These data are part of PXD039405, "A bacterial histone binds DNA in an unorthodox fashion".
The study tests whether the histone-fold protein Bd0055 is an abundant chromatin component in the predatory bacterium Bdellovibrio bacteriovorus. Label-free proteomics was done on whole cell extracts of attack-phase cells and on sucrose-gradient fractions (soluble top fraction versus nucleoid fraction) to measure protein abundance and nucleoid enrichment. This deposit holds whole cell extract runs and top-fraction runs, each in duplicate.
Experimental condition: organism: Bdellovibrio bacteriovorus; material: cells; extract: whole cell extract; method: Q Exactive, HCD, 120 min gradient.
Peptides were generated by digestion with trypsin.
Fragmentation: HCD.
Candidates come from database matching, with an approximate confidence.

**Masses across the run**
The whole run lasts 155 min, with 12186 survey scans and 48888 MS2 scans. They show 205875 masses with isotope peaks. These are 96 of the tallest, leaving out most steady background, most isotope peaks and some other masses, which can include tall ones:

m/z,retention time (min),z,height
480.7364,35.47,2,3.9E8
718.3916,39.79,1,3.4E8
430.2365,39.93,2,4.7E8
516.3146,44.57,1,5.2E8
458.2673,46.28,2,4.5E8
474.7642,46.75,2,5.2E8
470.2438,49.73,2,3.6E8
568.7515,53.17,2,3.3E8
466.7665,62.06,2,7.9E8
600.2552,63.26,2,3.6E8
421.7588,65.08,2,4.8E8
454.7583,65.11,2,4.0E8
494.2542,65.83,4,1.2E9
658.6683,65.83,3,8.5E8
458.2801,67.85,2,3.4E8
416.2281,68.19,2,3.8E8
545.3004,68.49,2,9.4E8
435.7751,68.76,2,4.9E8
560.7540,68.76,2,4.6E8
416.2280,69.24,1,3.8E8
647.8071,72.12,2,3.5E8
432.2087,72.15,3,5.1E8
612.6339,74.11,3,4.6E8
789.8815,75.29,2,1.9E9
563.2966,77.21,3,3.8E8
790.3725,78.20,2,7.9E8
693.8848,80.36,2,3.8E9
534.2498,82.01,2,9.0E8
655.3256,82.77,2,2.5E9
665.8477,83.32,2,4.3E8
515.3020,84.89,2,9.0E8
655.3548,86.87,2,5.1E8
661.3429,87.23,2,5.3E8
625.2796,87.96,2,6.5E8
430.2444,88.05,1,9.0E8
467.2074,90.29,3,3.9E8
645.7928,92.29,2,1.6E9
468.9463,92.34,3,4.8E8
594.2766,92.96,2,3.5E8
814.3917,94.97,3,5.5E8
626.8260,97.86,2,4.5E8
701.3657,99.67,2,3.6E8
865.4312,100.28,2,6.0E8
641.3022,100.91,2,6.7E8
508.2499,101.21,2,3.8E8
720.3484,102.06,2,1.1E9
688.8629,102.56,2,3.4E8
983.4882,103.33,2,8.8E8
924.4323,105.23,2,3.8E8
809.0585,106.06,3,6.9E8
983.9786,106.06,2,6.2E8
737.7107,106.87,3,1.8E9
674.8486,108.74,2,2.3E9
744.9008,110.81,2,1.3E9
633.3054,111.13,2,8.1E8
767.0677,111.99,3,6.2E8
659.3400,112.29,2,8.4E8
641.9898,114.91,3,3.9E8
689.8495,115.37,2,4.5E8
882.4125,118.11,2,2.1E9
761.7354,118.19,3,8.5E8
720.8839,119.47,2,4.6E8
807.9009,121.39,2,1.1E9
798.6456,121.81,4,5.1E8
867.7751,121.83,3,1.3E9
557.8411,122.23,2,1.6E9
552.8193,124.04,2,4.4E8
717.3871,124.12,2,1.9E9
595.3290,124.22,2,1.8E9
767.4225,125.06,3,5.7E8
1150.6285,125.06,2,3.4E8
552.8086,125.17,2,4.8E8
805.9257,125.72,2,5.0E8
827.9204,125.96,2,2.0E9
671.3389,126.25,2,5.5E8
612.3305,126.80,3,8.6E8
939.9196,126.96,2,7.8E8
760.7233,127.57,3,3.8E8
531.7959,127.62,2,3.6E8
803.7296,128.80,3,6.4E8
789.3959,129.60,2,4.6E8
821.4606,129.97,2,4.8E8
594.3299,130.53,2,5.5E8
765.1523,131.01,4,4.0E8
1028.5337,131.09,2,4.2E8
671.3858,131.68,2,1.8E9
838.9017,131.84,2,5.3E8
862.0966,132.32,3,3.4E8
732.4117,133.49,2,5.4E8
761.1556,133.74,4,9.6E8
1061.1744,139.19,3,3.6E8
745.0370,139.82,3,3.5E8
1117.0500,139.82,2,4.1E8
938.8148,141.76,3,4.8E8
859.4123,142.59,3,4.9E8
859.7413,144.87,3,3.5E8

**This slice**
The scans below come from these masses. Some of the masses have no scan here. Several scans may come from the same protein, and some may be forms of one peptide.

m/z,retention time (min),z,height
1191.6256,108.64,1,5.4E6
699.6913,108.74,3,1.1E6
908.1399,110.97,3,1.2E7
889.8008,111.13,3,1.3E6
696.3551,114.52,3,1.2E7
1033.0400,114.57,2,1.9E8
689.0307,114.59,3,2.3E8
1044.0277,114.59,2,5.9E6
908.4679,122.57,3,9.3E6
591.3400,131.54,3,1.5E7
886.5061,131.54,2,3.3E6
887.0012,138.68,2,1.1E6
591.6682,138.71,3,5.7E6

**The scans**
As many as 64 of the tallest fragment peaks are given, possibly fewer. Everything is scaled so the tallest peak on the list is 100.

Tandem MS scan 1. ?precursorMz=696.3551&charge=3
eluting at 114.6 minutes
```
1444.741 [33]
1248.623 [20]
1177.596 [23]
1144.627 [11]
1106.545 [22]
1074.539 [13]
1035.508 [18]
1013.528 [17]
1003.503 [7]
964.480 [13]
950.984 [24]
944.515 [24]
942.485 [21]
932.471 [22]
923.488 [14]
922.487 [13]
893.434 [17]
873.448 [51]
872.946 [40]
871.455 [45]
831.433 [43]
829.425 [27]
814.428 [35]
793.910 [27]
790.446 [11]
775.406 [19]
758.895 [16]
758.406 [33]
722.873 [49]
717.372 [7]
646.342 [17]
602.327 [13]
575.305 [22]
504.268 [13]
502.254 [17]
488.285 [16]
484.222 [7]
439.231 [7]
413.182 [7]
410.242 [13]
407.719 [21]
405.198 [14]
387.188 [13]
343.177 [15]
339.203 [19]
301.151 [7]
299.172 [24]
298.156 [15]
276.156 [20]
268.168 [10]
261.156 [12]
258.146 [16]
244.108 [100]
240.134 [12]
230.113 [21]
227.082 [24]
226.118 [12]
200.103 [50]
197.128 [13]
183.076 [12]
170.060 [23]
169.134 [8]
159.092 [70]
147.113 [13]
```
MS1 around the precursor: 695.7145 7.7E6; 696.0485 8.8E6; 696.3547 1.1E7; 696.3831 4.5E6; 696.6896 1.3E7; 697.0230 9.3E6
Annotated peaks: nothing assigned
Top hit: unassigned

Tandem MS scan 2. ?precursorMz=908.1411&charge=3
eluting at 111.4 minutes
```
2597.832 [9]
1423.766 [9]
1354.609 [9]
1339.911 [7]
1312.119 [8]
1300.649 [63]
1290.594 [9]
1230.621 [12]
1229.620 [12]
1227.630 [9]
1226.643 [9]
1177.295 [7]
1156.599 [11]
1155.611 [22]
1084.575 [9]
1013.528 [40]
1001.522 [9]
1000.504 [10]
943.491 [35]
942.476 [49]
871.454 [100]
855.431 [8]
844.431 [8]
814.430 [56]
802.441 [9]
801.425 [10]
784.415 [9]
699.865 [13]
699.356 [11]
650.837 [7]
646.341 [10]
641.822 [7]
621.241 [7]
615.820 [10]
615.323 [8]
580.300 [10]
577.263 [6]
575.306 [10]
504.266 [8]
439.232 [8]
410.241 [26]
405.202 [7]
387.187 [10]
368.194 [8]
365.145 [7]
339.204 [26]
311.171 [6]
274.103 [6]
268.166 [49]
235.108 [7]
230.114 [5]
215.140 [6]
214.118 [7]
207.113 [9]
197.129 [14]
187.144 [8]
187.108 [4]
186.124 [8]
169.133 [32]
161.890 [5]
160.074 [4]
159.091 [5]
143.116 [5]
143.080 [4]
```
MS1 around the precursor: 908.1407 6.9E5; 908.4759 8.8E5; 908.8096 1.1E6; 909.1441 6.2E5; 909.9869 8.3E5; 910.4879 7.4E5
Annotated peaks:
405.20 y3
504.27 y4
575.31 y5
646.34 y6
814.43 y8
871.45 y9
942.48 y10
1013.53 y11
1084.58 y12
1155.61 y13
1226.64 y14
215.14 b2
844.43 b6
1000.50 b8
1229.62 b11
615.32 b11 2+
1300.65 b12
650.84 b12 2+
699.36 b13 2+
784.42 b15 2+
855.43 b17 2+
387.19 y3-H2O
197.13 b2-H2O
641.82 b12-H2O 2+
187.14 a2
143.08 internal-AA
187.11 internal-VS
214.12 internal-AAA
230.11 internal-SAA
268.17 internal-APV
311.17 internal-AAAP
339.20 internal-AAPV
410.24 internal-PVAAA
159.09 W immonium
615.82 b11 2+ isotope
1230.62 b11 isotope
Top hit: TLEEK(+57.02)WGVSAAAPVAAAAAGPAAAVEEK
Confidence in the match: 70%
Not ruled out: something else (confidence 30%)

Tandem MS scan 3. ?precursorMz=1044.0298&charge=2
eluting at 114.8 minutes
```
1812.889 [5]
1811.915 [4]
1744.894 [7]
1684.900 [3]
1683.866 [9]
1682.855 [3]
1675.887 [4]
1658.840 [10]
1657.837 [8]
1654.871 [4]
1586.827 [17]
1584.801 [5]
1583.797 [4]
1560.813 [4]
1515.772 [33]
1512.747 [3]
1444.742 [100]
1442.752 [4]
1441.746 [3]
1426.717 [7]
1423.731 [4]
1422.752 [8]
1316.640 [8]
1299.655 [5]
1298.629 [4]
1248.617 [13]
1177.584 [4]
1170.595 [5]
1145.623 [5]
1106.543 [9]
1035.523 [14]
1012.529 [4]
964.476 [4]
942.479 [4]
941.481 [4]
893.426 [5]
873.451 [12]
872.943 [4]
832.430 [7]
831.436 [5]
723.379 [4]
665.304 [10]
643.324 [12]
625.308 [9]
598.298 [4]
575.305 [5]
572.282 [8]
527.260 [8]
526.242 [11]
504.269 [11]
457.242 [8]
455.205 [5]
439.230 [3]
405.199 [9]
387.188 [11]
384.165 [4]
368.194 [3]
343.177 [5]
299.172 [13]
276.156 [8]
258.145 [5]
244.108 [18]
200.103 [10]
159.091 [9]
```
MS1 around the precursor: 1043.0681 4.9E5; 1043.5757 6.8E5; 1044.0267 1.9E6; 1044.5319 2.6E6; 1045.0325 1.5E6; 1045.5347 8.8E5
Annotated peaks: nothing assigned
Top hit: unidentified

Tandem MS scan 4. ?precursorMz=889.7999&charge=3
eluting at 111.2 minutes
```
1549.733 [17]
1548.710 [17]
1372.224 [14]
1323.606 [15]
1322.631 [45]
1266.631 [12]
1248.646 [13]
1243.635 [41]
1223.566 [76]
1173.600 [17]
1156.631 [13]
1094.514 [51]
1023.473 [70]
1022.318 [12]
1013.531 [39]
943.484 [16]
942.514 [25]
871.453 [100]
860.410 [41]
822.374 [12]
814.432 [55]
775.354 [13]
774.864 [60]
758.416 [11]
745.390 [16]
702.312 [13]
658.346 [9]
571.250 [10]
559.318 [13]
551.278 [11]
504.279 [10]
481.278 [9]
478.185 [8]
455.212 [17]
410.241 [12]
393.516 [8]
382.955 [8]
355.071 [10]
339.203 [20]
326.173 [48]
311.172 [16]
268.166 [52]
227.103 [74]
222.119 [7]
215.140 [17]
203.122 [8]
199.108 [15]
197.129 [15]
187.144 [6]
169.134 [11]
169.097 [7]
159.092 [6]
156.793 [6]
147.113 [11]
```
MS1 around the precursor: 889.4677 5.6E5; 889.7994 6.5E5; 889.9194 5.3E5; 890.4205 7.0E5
Annotated peaks:
147.11 y1
814.43 y8
871.45 y9
1013.53 y11
215.14 b2
943.48 b8
551.28 b10 2+
1243.64 b12
197.13 b2-H2O
326.17 b3-H2O
455.21 b4-H2O
187.14 a2
268.17 internal-APV
311.17 internal-AAAP
339.20 internal-AAPV
410.24 internal-PVAAA
481.28 internal-PVAAAA
159.09 W immonium
Top hit: TLEEKWGVSAAAPVAAAAAGPAAAVEEK picked at isotope +2
Confidence in the match: 90%
Not ruled out: nothing close

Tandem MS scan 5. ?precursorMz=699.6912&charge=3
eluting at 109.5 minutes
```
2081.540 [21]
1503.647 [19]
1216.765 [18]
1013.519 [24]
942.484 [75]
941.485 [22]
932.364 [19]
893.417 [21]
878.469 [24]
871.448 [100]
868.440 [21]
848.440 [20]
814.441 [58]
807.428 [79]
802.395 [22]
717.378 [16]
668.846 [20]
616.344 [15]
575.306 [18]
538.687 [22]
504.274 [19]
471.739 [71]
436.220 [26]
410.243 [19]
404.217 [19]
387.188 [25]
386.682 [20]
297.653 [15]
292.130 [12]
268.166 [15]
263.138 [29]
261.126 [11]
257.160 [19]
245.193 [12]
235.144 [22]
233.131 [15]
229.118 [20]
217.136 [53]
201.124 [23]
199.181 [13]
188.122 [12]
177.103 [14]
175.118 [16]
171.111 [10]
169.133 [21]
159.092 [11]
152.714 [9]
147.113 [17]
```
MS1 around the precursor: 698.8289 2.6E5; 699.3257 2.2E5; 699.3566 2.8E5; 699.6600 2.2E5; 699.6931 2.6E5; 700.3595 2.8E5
Annotated peaks:
147.11 y1
504.27 y4
575.31 y5
717.38 y7
814.44 y8
471.74 y10 2+
871.45 b9
942.48 b10
1013.52 b11
387.19 y3-H2O
410.24 internal-PVAAA
159.09 W immonium
Top hit: W(+31.99)GVSAAAPVAAAAAGPAAAVEEK
Confidence in the match: 35%
Not ruled out: something else (confidence 65%)

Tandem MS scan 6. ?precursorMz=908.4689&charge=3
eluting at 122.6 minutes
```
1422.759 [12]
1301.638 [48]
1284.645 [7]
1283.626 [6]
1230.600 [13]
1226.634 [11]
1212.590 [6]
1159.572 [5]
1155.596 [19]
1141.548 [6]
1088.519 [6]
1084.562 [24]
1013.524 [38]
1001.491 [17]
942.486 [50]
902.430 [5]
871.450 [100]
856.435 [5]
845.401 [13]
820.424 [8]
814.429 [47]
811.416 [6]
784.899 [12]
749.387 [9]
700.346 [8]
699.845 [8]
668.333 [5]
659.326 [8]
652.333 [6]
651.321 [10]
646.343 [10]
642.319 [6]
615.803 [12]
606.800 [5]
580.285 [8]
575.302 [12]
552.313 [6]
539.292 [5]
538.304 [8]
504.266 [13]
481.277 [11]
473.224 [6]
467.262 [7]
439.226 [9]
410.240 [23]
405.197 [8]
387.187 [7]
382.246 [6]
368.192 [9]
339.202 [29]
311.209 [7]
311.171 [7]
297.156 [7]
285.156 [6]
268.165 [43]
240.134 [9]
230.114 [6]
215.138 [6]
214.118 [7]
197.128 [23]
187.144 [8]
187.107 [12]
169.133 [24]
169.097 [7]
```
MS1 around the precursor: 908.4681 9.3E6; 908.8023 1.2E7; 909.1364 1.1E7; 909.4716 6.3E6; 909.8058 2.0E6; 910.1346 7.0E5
Annotated peaks:
405.20 y3
504.27 y4
575.30 y5
646.34 y6
814.43 y8
871.45 y9
942.49 y10
1013.52 y11
1084.56 y12
1155.60 y13
1226.63 y14
1422.76 y16
215.14 b2
473.22 b4
659.33 b5
845.40 b6
902.43 b7
1001.49 b8
1088.52 b9
1159.57 b10
580.29 b10 2+
1230.60 b11
615.80 b11 2+
1301.64 b12
651.32 b12 2+
699.85 b13 2+
749.39 b14 2+
784.90 b15 2+
820.42 b16 2+
387.19 y3-H2O
700.35 y7-NH3
197.13 b2-H2O
1141.55 b10-H2O
1212.59 b11-H2O
606.80 b11-H2O 2+
1283.63 b12-H2O
642.32 b12-H2O 2+
811.42 b16-H2O 2+
187.14 a2
169.10 internal-AP
187.11 internal-VS
214.12 internal-AAA
230.11 internal-SAA
240.13 internal-AAP
268.17 internal-APV
285.16 internal-AAAA
297.16 internal-AAGP
311.17 internal-AAAP
339.20 internal-AAPV
410.24 internal-PVAAA
481.28 internal-PVAAAA
Top hit: TLEEK(+58.01)WGVSAAAPVAAAAAGPAAAVEEK
Confidence in the match: 75%
Not ruled out: something else (confidence 25%)

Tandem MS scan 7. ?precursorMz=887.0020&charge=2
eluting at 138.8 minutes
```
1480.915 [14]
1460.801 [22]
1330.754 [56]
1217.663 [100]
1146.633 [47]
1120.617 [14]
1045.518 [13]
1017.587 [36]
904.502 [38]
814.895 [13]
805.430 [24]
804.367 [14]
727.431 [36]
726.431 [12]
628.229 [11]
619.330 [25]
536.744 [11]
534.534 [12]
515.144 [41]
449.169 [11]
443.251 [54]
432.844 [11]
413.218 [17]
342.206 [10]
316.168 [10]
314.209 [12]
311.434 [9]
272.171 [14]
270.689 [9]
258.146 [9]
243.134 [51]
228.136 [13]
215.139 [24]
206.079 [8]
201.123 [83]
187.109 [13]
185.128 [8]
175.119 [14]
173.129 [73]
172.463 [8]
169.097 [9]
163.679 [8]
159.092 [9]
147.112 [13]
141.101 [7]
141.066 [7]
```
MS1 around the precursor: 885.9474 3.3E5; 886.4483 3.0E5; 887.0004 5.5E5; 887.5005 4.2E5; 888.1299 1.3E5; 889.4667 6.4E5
Annotated peaks:
147.11 y1
619.33 y5
805.43 y6
904.50 y7
1017.59 y8
1146.63 y9
1217.66 y10
1330.75 y11
201.12 b2
314.21 b3
443.25 b4
258.15 y2-H2O
173.13 a2
185.13 internal-IA
215.14 internal-TL
243.13 internal-LE
Top hit: TVLEIAELVK(+58.01)TLEEK
Confidence in the match: 75%
Not ruled out: something else (confidence 25%)

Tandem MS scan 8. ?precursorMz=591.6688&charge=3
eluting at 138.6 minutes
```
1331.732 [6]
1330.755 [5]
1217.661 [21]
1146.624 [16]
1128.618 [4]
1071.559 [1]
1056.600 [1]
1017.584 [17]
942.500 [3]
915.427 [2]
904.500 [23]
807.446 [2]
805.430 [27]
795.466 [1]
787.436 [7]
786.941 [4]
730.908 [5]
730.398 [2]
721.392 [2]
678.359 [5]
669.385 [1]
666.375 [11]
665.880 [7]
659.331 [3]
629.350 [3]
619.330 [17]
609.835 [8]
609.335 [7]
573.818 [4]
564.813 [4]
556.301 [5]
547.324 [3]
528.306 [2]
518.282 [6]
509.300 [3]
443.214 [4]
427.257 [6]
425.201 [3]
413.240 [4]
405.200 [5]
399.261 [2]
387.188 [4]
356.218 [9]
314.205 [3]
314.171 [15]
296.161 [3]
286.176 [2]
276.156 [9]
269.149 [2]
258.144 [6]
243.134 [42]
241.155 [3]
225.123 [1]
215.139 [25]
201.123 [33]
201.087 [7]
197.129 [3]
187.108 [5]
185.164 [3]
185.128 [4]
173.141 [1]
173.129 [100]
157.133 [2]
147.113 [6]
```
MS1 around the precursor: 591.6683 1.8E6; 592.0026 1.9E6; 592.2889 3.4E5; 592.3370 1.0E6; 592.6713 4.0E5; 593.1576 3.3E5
Annotated peaks:
147.11 y1
276.16 y2
405.20 y3
518.28 y4
619.33 y5
805.43 y6
904.50 y7
1017.58 y8
509.30 y8 2+
1146.62 y9
573.82 y9 2+
1217.66 y10
609.34 y10 2+
1330.76 y11
665.88 y11 2+
730.40 y12 2+
786.94 y13 2+
201.12 b2
314.21 b3
258.14 y2-H2O
387.19 y3-H2O
1128.62 y9-H2O
564.81 y9-H2O 2+
721.39 y12-H2O 2+
173.13 a2
157.13 internal-IA-CO
185.13 internal-IA
197.13 internal-TL-H2O
201.09 internal-AE
215.14 internal-TL
225.12 internal-LE-H2O
243.13 internal-LE
286.18 internal-VK(+58.01)
296.16 internal-EIA-H2O
314.17 internal-EIA
356.22 internal-LEI
399.26 internal-LVK(+58.01)
413.24 internal-AELV
427.26 internal-LEIA
443.21 internal-EIAE
528.31 internal-ELVK(+58.01)
609.84 y10 2+ isotope
787.44 y13 2+ isotope
Top hit: TVLEIAELVK(+58.01)TLEEK
Confidence in the match: 75%
Not ruled out: something else (confidence 25%)

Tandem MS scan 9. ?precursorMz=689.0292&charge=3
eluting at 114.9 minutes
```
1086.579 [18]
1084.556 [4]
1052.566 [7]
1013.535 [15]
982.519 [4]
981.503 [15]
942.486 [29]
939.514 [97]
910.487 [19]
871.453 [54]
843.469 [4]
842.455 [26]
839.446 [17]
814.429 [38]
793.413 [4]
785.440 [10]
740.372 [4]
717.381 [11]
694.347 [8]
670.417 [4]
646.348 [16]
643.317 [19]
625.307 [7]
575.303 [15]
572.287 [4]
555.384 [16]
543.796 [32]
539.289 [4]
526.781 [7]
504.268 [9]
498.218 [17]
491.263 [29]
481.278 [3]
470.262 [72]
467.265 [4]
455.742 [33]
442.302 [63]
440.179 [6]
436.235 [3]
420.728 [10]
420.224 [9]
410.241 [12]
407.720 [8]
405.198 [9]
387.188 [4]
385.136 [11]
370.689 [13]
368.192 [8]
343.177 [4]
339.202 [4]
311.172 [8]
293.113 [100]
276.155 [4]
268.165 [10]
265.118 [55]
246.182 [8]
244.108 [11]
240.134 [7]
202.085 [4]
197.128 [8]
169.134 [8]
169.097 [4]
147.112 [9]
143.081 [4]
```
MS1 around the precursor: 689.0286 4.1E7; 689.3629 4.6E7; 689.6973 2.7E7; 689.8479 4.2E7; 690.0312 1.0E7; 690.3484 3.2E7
Annotated peaks:
147.11 y1
276.16 y2
405.20 y3
504.27 y4
575.30 y5
646.35 y6
717.38 y7
814.43 y8
407.72 y8 2+
871.45 y9
436.24 y9 2+
942.49 y10
1013.54 y11
1084.56 y12
244.11 b2
343.18 b3
572.29 b6
643.32 b7
740.37 b8
839.45 b9
910.49 b10
981.50 b11
1052.57 b12
387.19 y3-H2O
625.31 b7-H2O
240.13 internal-AAP
268.17 internal-APV
311.17 internal-AAAP
339.20 internal-AAPV
410.24 internal-PVAAA
481.28 internal-PVAAAA
Top hit: WGVSAAAPVAAAAAGPAAAVEEK
Confidence in the match: 99%
Not ruled out: nothing close
Apparently also in the isolation window: YEFPGDDIPVVK (2+, m/z 689.85): y2 246.18, b2 293.11, b3 440.18, y4 442.30, y5 555.38, y6 670.42, y7 785.44, y9 939.51, y10 1086.58

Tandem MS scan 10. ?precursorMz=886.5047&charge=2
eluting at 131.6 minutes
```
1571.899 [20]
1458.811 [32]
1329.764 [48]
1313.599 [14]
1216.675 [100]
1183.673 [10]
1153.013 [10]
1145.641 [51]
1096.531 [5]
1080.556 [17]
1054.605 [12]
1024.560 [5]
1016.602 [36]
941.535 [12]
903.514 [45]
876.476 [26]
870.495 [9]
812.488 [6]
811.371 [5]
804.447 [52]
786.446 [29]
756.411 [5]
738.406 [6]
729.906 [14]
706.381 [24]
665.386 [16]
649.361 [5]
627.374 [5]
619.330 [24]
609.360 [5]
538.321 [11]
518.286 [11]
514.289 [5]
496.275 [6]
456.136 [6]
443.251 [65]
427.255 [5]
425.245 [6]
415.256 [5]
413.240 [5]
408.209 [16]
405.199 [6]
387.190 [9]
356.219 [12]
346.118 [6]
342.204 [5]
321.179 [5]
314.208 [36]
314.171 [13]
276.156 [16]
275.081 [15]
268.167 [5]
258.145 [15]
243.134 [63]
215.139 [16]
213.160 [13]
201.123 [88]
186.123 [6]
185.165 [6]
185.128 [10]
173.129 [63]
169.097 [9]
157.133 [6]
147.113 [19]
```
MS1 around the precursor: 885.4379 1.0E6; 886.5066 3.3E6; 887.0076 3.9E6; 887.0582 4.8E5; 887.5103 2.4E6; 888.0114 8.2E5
Annotated peaks:
147.11 y1
276.16 y2
405.20 y3
518.29 y4
619.33 y5
804.45 y6
903.51 y7
1016.60 y8
1145.64 y9
1216.68 y10
1329.76 y11
665.39 y11 2+
1458.81 y12
729.91 y12 2+
1571.90 y13
786.45 y13 2+
201.12 b2
314.21 b3
443.25 b4
627.37 b6
756.41 b7
258.15 y2-H2O
387.19 y3-H2O
425.25 b4-H2O
538.32 b5-H2O
609.36 b6-H2O
738.41 b7-H2O
173.13 a2
415.26 a4
157.13 internal-IA-CO
185.13 internal-IA
185.17 internal-VL-CO
213.16 internal-VL
215.14 internal-TL
243.13 internal-LE
314.17 internal-EIA
342.20 internal-VLE
356.22 internal-LEI
413.24 internal-AELV
427.26 internal-LEIA
Top hit: TVLEIAELVK(+57.02)TLEEK
Confidence in the match: 75%
Not ruled out: something else (confidence 25%)

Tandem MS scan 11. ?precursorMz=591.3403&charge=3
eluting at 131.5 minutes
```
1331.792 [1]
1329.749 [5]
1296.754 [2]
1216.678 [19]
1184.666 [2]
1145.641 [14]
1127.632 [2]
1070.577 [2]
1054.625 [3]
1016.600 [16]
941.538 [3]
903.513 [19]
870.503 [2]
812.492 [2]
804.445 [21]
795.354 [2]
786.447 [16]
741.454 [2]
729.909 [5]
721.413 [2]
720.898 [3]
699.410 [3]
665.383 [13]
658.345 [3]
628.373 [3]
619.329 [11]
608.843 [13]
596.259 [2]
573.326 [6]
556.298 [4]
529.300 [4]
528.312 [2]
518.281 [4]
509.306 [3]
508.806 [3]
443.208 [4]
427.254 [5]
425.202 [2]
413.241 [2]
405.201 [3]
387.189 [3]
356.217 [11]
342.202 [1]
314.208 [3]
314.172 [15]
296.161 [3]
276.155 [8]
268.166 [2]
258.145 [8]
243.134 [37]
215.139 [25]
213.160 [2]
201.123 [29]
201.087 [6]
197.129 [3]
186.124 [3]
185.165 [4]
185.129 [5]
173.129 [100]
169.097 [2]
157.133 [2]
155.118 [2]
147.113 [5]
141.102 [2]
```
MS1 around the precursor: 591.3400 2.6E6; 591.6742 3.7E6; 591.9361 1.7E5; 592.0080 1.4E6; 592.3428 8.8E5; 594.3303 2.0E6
Annotated peaks:
147.11 y1
276.16 y2
405.20 y3
518.28 y4
619.33 y5
804.45 y6
903.51 y7
1016.60 y8
508.81 y8 2+
1145.64 y9
573.33 y9 2+
1216.68 y10
608.84 y10 2+
665.38 y11 2+
729.91 y12 2+
786.45 y13 2+
201.12 b2
314.21 b3
258.15 y2-H2O
387.19 y3-H2O
1127.63 y9-H2O
720.90 y12-H2O 2+
173.13 a2
157.13 internal-IA-CO
185.13 internal-IA
185.17 internal-VL-CO
197.13 internal-TL-H2O
201.09 internal-AE
213.16 internal-VL
215.14 internal-TL
243.13 internal-LE
296.16 internal-EIA-H2O
314.17 internal-EIA
342.20 internal-VLE
356.22 internal-LEI
413.24 internal-AELV
427.25 internal-LEIA
529.30 internal-K(+57.02)TLE
509.31 y8 2+ isotope
Top hit: TVLEIAELVK(+57.02)TLEEK
Confidence in the match: 75%
Not ruled out: something else (confidence 25%)

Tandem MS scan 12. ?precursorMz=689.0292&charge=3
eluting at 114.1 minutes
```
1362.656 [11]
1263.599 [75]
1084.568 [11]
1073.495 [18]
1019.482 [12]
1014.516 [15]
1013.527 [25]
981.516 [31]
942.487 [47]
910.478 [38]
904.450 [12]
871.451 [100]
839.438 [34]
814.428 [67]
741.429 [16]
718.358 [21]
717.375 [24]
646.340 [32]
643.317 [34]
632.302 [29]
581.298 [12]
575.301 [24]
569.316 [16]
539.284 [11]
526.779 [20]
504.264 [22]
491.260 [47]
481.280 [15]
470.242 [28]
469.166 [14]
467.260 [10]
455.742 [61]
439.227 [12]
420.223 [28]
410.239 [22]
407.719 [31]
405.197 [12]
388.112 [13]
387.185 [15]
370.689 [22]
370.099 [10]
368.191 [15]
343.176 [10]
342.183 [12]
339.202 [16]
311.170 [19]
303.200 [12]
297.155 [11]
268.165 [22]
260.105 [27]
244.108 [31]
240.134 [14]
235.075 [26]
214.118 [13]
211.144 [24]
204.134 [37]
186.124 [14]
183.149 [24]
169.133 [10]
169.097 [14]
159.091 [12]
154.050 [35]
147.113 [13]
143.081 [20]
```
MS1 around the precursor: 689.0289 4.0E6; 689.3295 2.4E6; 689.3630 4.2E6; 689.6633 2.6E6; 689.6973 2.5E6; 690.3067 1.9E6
The same precursor as scan 9. Shared peaks include scan 9's y6, y7, y8, y8 2+, y9, y10, y11 and y12.
Annotated peaks:
147.11 y1
405.20 y3
504.26 y4
575.30 y5
646.34 y6
717.38 y7
814.43 y8
407.72 y8 2+
871.45 y9
942.49 y10
1013.53 y11
1084.57 y12
244.11 b2
343.18 b3
643.32 b7
839.44 b9
910.48 b10
981.52 b11
387.19 y3-H2O
143.08 internal-AA
169.10 internal-AP
214.12 internal-AAA
240.13 internal-AAP
268.17 internal-APV
297.16 internal-AAGP
311.17 internal-AAAP
339.20 internal-AAPV
410.24 internal-PVAAA
539.28 internal-PAAAVE
159.09 W immonium
Top hit: WGVSAAAPVAAAAAGPAAAVEEK
Confidence in the match: 99%
Not ruled out: nothing close

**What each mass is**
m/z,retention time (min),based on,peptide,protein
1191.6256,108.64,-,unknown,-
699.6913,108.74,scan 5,W(+31.99)GVSAAAPVAAAAAGPAAAVEEK (only a guess),"rplL, if the peptide is right"
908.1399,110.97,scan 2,TLEEK(+57.02)WGVSAAAPVAAAAAGPAAAVEEK (uncertain),"rplL, if the peptide is right"
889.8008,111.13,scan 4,TLEEKWGVSAAAPVAAAAAGPAAAVEEK picked at isotope +2,rplL
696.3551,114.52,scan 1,unknown,-
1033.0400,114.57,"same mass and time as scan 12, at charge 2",WGVSAAAPVAAAAAGPAAAVEEK,rplL
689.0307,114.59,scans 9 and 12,WGVSAAAPVAAAAAGPAAAVEEK,rplL
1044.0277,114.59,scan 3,unknown,-
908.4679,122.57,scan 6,TLEEK(+58.01)WGVSAAAPVAAAAAGPAAAVEEK (uncertain),"rplL, if the peptide is right"
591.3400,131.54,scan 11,TVLEIAELVK(+57.02)TLEEK (uncertain),"rplL, if the peptide is right"
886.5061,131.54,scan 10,TVLEIAELVK(+57.02)TLEEK (uncertain),"rplL, if the peptide is right"
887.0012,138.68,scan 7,TVLEIAELVK(+58.01)TLEEK (uncertain),"rplL, if the peptide is right"
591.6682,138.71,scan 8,TVLEIAELVK(+58.01)TLEEK (uncertain),"rplL, if the peptide is right"

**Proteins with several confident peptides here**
- Scans 4, 9 and 12: 2 peptides of Large ribosomal subunit protein bL12 (rplL, Q6MJ06). These scans cover residues 26-53 of its 122 residues. Scans 2, 5, 6, 7, 8, 10 and 11 may belong here too.